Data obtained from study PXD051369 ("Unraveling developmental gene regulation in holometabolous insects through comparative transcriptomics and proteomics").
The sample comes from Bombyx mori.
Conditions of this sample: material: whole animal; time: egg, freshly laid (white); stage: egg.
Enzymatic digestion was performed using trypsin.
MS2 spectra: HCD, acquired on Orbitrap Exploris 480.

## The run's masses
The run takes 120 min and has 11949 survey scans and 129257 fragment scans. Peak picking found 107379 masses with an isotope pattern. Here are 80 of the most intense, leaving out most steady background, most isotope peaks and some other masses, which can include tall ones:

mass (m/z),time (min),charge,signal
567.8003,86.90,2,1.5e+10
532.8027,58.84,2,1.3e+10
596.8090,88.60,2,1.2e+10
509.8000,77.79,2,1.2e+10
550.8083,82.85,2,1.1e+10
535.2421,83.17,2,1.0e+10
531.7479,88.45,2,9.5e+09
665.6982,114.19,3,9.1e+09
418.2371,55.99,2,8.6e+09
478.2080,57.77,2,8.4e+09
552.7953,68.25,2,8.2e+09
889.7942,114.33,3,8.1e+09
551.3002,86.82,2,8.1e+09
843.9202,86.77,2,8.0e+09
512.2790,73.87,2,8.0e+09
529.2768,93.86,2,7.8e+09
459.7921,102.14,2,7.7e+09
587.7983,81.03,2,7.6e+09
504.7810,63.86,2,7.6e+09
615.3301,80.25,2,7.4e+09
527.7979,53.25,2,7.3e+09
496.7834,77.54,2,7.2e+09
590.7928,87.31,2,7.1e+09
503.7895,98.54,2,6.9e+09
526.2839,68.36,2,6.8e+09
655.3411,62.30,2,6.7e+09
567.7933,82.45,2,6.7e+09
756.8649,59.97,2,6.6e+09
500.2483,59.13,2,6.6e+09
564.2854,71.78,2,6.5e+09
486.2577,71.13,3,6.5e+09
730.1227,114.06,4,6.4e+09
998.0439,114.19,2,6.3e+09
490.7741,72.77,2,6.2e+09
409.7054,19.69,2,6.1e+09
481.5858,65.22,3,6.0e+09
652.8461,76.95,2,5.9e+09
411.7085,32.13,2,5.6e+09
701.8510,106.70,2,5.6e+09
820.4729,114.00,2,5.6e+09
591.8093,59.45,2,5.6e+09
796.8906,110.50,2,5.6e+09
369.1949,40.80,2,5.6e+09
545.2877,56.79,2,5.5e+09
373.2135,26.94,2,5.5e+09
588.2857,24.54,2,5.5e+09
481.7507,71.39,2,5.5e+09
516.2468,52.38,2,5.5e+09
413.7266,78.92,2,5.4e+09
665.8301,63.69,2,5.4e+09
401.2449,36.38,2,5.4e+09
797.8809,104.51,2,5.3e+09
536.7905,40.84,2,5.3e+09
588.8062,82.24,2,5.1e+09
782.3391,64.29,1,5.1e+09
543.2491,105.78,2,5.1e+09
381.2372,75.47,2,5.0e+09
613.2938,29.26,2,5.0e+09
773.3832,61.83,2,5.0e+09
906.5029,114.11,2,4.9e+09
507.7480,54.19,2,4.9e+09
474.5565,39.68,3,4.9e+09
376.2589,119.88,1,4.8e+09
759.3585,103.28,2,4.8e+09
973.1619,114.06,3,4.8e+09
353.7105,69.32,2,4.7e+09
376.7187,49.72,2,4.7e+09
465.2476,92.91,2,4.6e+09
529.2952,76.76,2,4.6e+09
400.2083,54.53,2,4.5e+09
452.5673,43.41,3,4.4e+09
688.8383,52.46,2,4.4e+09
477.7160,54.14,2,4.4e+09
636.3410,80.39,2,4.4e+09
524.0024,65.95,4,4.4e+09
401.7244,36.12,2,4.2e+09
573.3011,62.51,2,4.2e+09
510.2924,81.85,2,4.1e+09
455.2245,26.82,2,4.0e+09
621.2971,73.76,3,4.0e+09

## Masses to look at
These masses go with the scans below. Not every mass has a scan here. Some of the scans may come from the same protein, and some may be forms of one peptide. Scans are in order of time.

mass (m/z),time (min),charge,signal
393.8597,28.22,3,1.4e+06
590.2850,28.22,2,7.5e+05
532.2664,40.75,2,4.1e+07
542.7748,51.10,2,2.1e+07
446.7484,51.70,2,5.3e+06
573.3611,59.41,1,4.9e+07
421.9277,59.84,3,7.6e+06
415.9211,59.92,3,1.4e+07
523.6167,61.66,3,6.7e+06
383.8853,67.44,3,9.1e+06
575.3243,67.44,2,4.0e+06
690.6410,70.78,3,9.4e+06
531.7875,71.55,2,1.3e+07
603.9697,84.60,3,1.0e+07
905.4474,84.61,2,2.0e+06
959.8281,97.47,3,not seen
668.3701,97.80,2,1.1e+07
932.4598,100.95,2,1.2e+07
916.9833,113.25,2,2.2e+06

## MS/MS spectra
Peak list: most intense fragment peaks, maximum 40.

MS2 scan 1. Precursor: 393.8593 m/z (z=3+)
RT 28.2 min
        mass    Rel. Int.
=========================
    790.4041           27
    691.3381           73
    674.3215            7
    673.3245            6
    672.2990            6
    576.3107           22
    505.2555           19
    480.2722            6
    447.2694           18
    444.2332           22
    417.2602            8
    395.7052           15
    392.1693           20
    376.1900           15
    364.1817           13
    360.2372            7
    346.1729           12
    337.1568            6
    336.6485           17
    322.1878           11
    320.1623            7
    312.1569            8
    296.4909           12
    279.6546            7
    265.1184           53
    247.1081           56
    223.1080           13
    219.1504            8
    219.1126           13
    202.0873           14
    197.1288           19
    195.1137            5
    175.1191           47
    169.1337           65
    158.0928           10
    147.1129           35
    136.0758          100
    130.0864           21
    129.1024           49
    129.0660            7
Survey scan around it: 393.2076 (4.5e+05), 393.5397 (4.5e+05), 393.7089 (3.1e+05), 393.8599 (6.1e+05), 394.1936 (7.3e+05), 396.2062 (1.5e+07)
Candidate peptides:
1. EYPVDESGKR	high, 99%
Fragment matches: {"136.0758": "imm. Y", "158.0928": "y1-NH3", "169.1337": "internal PV-CO", "175.1191": "y1", "197.1288": "internal PV", "265.1184": "a2", "279.6546": "y5-H2O(2+)", "296.4909": "y8(3+)", "312.1569": "internal PVD", "346.1729": "y6(2+)", "360.2372": "y3", "395.7052": "y7(2+)", "444.2332": "y8(2+)", "447.2694": "y4", "576.3107": "y5", "673.3245": "y6-H2O", "691.3381": "y6", "790.4041": "y7"}

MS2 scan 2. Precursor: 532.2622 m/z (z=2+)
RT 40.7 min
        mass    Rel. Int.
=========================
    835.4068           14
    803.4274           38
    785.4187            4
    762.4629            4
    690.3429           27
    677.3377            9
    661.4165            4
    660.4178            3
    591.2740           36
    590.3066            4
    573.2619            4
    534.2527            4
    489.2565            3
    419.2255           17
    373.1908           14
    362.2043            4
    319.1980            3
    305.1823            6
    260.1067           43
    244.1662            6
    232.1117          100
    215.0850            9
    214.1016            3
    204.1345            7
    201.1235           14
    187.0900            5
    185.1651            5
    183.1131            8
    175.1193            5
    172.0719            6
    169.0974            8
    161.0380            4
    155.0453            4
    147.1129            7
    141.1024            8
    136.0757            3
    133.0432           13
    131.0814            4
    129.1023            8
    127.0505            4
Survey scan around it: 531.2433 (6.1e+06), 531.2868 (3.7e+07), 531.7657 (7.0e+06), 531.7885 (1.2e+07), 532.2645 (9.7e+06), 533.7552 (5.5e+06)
Candidate peptides:
1. EVGTSTWQR	fairly high, 90%
Fragment matches: {"175.1193": "y1", "201.1235": "a2", "489.2565": "y3", "590.3066": "y4", "677.3377": "y5", "835.4068": "y7"}

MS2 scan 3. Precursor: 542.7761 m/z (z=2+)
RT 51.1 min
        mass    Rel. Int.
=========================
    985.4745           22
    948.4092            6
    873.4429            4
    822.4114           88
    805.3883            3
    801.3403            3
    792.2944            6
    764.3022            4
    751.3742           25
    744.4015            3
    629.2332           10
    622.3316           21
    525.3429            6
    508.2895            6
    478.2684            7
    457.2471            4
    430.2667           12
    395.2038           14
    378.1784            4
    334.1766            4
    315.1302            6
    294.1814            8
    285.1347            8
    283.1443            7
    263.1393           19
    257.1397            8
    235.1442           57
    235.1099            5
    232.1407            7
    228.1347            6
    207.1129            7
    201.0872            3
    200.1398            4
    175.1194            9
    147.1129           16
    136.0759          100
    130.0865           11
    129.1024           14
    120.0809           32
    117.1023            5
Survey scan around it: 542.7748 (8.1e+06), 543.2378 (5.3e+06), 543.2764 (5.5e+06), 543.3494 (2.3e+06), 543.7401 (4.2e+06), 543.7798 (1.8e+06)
Candidate peptides:
1. VYAENIYGR	high, 99%
Fragment matches: {"136.0759": "imm. Y", "175.1194": "y1", "200.1398": "internal NI-CO", "201.0872": "internal AE", "207.1129": "internal YA-CO", "228.1347": "internal NI", "232.1407": "y2", "235.1099": "internal YA", "235.1442": "a2", "263.1393": "b2", "315.1302": "internal AEN", "334.1766": "b3", "378.1784": "y3-NH3", "395.2038": "y3", "508.2895": "y4", "622.3316": "y5", "751.3742": "y6", "805.3883": "y7-NH3", "822.4114": "y7", "985.4745": "y8"}
Probably co-isolated: HFNDDYFK [z=2] - y1 147.1129, b2 285.1347, y2 294.1814, y3 457.2471, b5 629.2332, b6 792.2944, y6 801.3403, y7 948.4092

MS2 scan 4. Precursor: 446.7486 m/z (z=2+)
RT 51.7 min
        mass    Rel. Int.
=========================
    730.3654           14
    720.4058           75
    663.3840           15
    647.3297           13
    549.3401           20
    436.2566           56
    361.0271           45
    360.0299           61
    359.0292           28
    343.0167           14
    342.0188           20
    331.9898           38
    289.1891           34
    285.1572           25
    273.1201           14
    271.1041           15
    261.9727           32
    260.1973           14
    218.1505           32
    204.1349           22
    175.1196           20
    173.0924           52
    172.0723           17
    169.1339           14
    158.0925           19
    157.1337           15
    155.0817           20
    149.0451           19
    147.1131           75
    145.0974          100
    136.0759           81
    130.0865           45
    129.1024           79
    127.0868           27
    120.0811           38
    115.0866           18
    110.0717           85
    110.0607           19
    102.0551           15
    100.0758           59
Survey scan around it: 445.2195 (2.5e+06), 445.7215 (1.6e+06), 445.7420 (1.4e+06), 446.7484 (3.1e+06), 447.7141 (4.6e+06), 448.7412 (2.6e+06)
Candidate peptides:
1. ATGNIFAAK	high, 99%
Fragment matches: {"120.0811": "imm. F", "129.1024": "y1-H2O", "130.0865": "y1-NH3", "145.0974": "a2", "147.1131": "y1", "155.0817": "b2-H2O", "172.0723": "internal GN", "173.0924": "b2", "218.1505": "y2", "273.1201": "internal TGN", "285.1572": "internal GNI", "289.1891": "y3", "436.2566": "y4", "549.3401": "y5", "663.3840": "y6", "720.4058": "y7"}

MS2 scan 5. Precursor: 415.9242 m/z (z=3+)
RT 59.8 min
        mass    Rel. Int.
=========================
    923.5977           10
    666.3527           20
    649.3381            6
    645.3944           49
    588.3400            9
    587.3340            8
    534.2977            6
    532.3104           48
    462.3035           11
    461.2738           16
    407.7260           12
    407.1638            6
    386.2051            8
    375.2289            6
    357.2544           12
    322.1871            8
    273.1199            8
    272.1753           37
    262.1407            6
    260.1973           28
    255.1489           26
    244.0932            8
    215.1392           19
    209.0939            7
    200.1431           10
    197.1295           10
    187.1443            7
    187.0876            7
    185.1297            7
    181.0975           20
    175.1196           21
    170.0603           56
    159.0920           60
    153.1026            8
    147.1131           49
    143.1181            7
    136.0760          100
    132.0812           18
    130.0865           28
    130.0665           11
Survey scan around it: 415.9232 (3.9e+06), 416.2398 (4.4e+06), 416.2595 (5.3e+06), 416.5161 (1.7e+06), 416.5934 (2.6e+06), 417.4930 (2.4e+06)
Candidate peptides:
1. AAT(-h2o)PPEIVKPLK	very low, 35%
Fragment matches: {"130.0865": "y1-NH3", "147.1131": "y1", "260.1973": "y2", "357.2544": "y3", "462.3035": "y8(2+)", "923.5977": "y8"}

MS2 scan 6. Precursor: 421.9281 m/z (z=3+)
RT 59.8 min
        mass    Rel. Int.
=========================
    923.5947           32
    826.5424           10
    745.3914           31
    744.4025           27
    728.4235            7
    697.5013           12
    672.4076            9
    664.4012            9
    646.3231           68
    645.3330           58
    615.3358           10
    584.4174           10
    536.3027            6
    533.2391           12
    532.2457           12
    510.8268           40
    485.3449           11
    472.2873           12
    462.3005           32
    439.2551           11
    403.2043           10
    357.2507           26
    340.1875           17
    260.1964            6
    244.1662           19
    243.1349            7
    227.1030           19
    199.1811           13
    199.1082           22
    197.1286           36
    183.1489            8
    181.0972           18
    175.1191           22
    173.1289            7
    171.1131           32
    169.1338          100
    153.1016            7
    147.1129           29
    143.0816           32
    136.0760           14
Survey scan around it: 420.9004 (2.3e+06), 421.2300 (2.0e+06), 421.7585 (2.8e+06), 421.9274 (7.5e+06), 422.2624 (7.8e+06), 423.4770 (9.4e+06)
Candidate peptides:
1. AATPPEIVKPLK	high, 99%
Fragment matches: {"143.0816": "b2", "147.1129": "y1", "260.1964": "y2", "340.1875": "internal PEI", "357.2507": "y3", "439.2551": "internal PEIV", "462.3005": "y8(2+)", "485.3449": "y4", "510.8268": "y9(2+)", "584.4174": "y5", "664.4012": "internal PPEIVK", "697.5013": "y6", "826.5424": "y7", "923.5947": "y8"}

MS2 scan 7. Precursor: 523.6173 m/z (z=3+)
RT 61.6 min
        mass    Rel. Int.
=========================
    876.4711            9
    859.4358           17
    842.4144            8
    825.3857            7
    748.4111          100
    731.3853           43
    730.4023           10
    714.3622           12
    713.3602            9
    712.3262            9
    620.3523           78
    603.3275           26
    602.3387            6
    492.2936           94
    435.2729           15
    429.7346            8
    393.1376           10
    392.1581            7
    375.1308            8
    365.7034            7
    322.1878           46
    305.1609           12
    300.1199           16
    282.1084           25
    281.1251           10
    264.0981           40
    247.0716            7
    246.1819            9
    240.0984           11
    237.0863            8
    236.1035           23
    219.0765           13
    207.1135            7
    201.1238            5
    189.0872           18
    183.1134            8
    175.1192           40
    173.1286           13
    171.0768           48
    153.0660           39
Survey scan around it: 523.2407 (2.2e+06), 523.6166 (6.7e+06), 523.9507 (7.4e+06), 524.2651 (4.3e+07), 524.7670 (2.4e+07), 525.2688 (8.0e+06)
Candidate peptides:
1. VTAYFDKGENVVVK	low, 60%
Fragment matches: {"173.1286": "y3(2+)", "183.1134": "b2-H2O", "201.1238": "b2", "246.1819": "y2"}

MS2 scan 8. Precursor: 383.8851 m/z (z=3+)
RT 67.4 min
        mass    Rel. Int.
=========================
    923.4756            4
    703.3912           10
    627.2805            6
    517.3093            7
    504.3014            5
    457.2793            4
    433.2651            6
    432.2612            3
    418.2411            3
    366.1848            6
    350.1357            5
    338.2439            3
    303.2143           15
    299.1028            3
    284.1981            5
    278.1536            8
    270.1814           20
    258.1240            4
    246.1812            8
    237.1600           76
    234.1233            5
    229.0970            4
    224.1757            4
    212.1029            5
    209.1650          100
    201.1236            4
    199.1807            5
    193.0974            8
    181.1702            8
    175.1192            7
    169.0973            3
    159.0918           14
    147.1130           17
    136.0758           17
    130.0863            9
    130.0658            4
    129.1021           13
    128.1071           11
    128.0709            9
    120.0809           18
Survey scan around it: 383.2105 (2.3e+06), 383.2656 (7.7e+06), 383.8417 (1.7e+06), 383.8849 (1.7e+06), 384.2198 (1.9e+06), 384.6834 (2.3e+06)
Candidate peptides:
1. ILGYWVDKR	high, 99%
Fragment matches: {"136.0758": "imm. Y", "159.0918": "imm. W", "175.1192": "y1", "199.1807": "a2", "209.1650": "b2-H2O", "284.1981": "b3", "303.2143": "y2", "418.2411": "y3", "517.3093": "y4", "703.3912": "y5", "923.4756": "y7"}

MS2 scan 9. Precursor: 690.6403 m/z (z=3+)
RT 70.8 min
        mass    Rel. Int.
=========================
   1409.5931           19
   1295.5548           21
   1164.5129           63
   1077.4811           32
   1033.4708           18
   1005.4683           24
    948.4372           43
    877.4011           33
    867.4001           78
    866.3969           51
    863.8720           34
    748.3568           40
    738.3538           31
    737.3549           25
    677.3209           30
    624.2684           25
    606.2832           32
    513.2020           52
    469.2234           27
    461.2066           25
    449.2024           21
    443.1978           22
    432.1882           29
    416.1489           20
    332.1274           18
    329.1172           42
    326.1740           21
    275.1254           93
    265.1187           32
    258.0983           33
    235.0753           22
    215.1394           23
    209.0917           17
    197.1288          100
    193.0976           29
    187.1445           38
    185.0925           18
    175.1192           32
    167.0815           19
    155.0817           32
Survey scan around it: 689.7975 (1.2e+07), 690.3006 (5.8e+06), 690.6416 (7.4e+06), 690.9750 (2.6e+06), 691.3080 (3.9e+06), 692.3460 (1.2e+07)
Candidate peptides:
1. ITEPGYNMSEAEAAHYMR	high, 99%
Fragment matches: {"155.0817": "internal PG", "175.1192": "y1", "187.1445": "a2", "197.1288": "b2-H2O", "215.1394": "b2", "326.1740": "b3-H2O", "432.1882": "internal PGYN", "469.2234": "y3", "606.2832": "y4", "677.3209": "y5", "748.3568": "y6", "863.8720": "y15(2+)", "877.4011": "y7", "948.4372": "y8", "1077.4811": "y9", "1164.5129": "y10", "1295.5548": "y11", "1409.5931": "y12"}

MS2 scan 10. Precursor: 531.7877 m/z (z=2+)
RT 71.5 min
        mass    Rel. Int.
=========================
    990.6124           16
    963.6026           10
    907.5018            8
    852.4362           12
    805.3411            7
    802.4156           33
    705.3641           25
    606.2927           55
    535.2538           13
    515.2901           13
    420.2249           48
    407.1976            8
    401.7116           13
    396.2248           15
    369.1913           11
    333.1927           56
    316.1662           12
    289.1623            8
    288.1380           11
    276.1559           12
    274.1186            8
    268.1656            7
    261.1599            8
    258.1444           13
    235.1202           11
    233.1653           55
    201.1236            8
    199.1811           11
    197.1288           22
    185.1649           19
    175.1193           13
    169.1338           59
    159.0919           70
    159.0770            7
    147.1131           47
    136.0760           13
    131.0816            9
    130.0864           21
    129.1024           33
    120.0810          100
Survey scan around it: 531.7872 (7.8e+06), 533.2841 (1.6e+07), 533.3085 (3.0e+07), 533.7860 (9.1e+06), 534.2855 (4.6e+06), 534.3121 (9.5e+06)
Candidate peptides:
1. FIPVAGAMEK	high, 99%
Fragment matches: {"120.0810": "imm. F", "129.1024": "y1-H2O", "130.0864": "y1-NH3", "147.1131": "y1", "169.1338": "internal PV-CO", "197.1288": "internal PV", "233.1653": "a2", "258.1444": "y2-H2O", "261.1599": "b2", "268.1656": "internal PVA", "276.1559": "y2", "396.2248": "internal PVAGA", "401.7116": "y8(2+)", "407.1976": "y3", "535.2538": "y5", "606.2927": "y6", "705.3641": "y7", "802.4156": "y8"}

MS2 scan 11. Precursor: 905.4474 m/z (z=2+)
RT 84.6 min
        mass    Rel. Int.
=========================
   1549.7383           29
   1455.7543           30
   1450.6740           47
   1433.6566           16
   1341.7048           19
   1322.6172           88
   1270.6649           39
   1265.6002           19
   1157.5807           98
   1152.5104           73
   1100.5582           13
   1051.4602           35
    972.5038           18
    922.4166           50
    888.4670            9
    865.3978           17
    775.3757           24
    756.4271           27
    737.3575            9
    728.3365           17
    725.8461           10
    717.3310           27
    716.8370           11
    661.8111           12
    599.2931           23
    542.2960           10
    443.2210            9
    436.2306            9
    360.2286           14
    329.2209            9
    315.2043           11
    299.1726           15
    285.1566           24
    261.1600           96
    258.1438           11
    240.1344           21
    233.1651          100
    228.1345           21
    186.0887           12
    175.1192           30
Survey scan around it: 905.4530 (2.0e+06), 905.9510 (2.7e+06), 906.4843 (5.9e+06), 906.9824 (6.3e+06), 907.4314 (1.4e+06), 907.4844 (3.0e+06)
Candidate peptides:
1. FIVQGLTEGHEYNFR	high, 99%
Fragment matches: {"175.1192": "y1", "186.0887": "internal QG", "228.1345": "internal VQ", "233.1651": "a2", "261.1600": "b2", "285.1566": "internal VQG", "299.1726": "internal QGL", "360.2286": "b3", "436.2306": "y3", "599.2931": "y4", "661.8111": "y11(2+)", "716.8370": "y12-H2O(2+)", "717.3310": "y12-NH3(2+)", "725.8461": "y12(2+)", "728.3365": "y5", "775.3757": "y13(2+)", "865.3978": "y6", "922.4166": "y7", "1051.4602": "y8", "1152.5104": "y9", "1265.6002": "y10", "1322.6172": "y11", "1433.6566": "y12-NH3", "1450.6740": "y12", "1549.7383": "y13"}

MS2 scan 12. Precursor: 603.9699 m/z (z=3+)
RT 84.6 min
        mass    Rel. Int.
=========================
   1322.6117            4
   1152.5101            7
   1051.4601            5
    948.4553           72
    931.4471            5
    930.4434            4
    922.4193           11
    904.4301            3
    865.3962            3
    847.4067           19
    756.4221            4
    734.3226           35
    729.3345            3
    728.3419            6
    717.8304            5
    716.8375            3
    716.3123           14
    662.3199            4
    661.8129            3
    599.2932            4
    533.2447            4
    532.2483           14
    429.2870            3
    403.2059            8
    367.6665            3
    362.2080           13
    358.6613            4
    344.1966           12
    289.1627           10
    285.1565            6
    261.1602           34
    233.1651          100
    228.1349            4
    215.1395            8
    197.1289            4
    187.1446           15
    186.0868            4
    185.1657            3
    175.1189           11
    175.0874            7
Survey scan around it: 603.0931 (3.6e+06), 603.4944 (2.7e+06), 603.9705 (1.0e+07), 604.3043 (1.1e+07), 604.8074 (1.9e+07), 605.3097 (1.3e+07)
Same neutral mass as scan 11, at another charge and at about the same time. The peaks in common include scan 11's y4, y5, y6, y7, y8, y9, y11 and y11(2+).
Candidate peptides:
1. FIVQGLTEGHEYNFR	high, 99%
Fragment matches: {"175.1189": "y1", "233.1651": "a2", "261.1602": "b2", "285.1565": "internal VQG", "599.2932": "y4", "661.8129": "y11(2+)", "662.3199": "y11(2+) 13C", "716.8375": "y12-H2O(2+)", "728.3419": "y5", "865.3962": "y6", "922.4193": "y7", "1051.4601": "y8", "1152.5101": "y9", "1322.6117": "y11"}

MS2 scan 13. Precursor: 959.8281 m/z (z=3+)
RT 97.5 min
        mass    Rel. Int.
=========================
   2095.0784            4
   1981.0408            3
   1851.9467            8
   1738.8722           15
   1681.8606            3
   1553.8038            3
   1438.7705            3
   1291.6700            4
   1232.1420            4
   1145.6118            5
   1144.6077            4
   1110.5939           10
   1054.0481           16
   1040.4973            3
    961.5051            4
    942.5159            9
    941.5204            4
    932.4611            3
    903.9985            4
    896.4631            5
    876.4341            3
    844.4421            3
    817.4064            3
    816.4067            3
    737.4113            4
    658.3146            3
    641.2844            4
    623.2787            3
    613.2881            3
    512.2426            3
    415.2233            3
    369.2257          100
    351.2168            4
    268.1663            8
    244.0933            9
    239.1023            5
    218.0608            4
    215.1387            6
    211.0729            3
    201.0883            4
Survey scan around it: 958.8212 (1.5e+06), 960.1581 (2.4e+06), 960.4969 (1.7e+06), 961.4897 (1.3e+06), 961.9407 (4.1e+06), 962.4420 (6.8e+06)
Candidate peptides:
1. ITAENELGQDTAIINIEISDRPDPPR	fairly high, 90%
Fragment matches: {"201.0883": "internal AE", "215.1387": "b2", "244.0933": "internal EN", "268.1663": "b3-H2O", "351.2168": "y3-H2O", "369.2257": "y3", "415.2233": "b4", "512.2426": "b5-NH3", "641.2844": "b6-NH3", "658.3146": "b6", "737.4113": "y6", "903.9985": "y16(2+)", "961.5051": "y17(2+)", "1054.0481": "y19(2+)", "1110.5939": "y20(2+)", "1232.1420": "y22(2+)"}

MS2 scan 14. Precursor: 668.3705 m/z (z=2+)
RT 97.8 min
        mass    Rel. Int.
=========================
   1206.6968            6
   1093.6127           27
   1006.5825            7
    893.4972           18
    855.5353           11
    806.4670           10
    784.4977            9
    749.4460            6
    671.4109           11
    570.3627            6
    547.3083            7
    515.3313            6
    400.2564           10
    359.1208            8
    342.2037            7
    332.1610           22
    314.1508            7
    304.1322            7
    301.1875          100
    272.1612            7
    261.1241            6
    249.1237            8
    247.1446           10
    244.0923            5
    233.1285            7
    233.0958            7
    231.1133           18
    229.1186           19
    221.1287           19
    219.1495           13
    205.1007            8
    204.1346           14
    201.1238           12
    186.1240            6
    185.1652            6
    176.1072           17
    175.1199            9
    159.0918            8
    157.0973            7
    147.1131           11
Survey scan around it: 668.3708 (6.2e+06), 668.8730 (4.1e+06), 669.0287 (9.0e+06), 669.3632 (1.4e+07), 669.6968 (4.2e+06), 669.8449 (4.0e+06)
Candidate peptides:
1. FTTMAITGLVPGK	high, 99%
Fragment matches: {"147.1131": "y1", "186.1240": "y2-H2O", "204.1346": "y2", "205.1007": "internal TM-CO", "221.1287": "a2", "231.1133": "b2-H2O", "233.0958": "internal TM", "249.1237": "b2", "272.1612": "internal ITG", "301.1875": "y3", "304.1322": "internal TMA", "332.1610": "b3-H2O", "400.2564": "y4", "570.3627": "y6", "671.4109": "y7", "784.4977": "y8", "855.5353": "y9"}
Probably co-isolated: IDLVDDQISLSGPHGIIGR [z=3] - y1 175.1199, b2 229.1186, b3 342.2037, y5 515.3313, y7 749.4460, y8 806.4670, y9 893.4972, y10 1006.5825, y11 1093.6127, y12 1206.6968

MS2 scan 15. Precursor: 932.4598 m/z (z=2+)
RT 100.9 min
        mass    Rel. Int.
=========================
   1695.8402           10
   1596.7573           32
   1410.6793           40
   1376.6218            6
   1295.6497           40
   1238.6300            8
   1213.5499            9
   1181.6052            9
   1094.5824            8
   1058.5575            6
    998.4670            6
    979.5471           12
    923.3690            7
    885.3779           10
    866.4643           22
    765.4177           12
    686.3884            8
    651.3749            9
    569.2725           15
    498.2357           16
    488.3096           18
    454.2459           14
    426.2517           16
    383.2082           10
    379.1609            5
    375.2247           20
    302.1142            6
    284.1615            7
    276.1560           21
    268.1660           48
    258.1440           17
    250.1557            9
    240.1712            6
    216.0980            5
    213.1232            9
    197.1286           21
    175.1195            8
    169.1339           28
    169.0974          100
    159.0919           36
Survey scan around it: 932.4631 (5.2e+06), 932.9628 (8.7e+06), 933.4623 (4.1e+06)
Candidate peptides:
1. APVWDGGSDITNYLVEK	high, 99%
Fragment matches: {"159.0919": "imm. W", "169.0974": "b2", "169.1339": "internal PV-CO", "197.1286": "internal PV", "216.0980": "internal TN", "240.1712": "a3", "250.1557": "b3-H2O", "258.1440": "y2-H2O", "268.1660": "b3", "276.1560": "y2", "302.1142": "internal WD", "375.2247": "y3", "379.1609": "internal TNY", "383.2082": "internal PVW", "426.2517": "a4", "454.2459": "b4", "488.3096": "y4", "498.2357": "internal PVWD", "569.2725": "b5", "651.3749": "y5", "765.4177": "y6", "866.4643": "y7", "885.3779": "b9", "979.5471": "y8", "998.4670": "b10", "1094.5824": "y9", "1181.6052": "y10", "1213.5499": "b12", "1238.6300": "y11", "1295.6497": "y12", "1376.6218": "b13", "1410.6793": "y13", "1596.7573": "y14", "1695.8402": "y15"}

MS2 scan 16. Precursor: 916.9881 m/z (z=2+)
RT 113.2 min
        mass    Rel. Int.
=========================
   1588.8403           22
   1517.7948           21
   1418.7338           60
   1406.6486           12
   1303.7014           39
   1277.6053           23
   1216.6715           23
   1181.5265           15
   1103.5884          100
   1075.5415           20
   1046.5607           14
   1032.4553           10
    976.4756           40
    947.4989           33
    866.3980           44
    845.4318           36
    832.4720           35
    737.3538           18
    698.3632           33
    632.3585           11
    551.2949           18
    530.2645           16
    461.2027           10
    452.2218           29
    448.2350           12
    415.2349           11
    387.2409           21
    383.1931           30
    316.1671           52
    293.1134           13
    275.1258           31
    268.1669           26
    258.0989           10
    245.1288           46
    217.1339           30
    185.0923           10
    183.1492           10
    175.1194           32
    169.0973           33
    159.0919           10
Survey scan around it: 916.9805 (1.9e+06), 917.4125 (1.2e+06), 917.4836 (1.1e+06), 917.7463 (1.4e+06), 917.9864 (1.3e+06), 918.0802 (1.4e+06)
Candidate peptides:
1. FPAVDSIGVDSLALSWR	fairly high, 90%
Fragment matches: {"159.0919": "imm. W", "169.0973": "internal PA", "175.1194": "y1", "217.1339": "a2", "245.1288": "b2", "268.1669": "internal PAV", "316.1671": "b3", "383.1931": "internal PAVD", "387.2409": "a4", "415.2349": "b4", "448.2350": "y3", "530.2645": "b5", "632.3585": "y5", "832.4720": "y7", "947.4989": "y8", "1046.5607": "y9", "1103.5884": "y10", "1216.6715": "y11", "1303.7014": "y12", "1418.7338": "y13", "1517.7948": "y14", "1588.8403": "y15"}
Probably co-isolated: HHWYLEPSMYESDVMFFVYNR [z=3] - b2 275.1258, b3 461.2027, y4 551.2949, y5 698.3632, b5 737.3538, y6 845.4318, b6 866.3980, y7 976.4756, y8 1075.5415, b9 1181.5265, y10 1277.6053, y11 1406.6486

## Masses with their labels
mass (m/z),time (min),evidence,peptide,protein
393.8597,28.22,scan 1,EYPVDESGKR,Hemolin (A0A8R2M820)
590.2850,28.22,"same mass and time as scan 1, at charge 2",EYPVDESGKR,Hemolin (A0A8R2M820)
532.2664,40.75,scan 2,EVGTSTWQR,Hemolin (A0A8R2M820)
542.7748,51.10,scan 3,VYAENIYGR,Hemolin (A0A8R2M820)
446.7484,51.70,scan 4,ATGNIFAAK,Hemolin (A0A8R2M820)
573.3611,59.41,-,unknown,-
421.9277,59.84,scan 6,AATPPEIVKPLK,Hemolin (A0A8R2M820)
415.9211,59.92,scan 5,AAT(-h2o)PPEIVKPLK (only a guess),"Hemolin (A0A8R2M820), if the peptide is right"
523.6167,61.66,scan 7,VTAYFDKGENVVVK (uncertain),"Hemolin (A0A8R2M820), if the peptide is right"
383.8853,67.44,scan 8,ILGYWVDKR,Hemolin (A0A8R2M820)
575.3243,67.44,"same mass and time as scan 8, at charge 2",ILGYWVDKR,Hemolin (A0A8R2M820)
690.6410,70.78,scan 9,ITEPGYNMSEAEAAHYMR,Hemolin (A0A8R2M820)
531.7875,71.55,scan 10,FIPVAGAMEK,Hemolin (A0A8R2M820)
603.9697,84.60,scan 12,FIVQGLTEGHEYNFR,Hemolin (A0A8R2M820)
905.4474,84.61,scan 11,FIVQGLTEGHEYNFR,Hemolin (A0A8R2M820)
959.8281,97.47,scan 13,ITAENELGQDTAIINIEISDRPDPPR,Hemolin (A0A8R2M820)
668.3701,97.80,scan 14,FTTMAITGLVPGK,Hemolin (A0A8R2M820)
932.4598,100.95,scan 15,APVWDGGSDITNYLVEK,Hemolin (A0A8R2M820)
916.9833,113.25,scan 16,FPAVDSIGVDSLALSWR,Hemolin (A0A8R2M820)

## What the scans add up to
- Scans 1, 2, 3, 4, 6, 8, 9, 10, 11, 12, 13, 14, 15 and 16: 13 peptides of Hemolin (A0A8R2M820). These scans cover residues 8456-8470, 8529-8546, 8597-8608, 8769-8828, 8844-8856, 8862-8870, 8894-8903, 8964-8982 and 9029-9046 of its 9878 residues. Scans 5 and 7 may belong here too.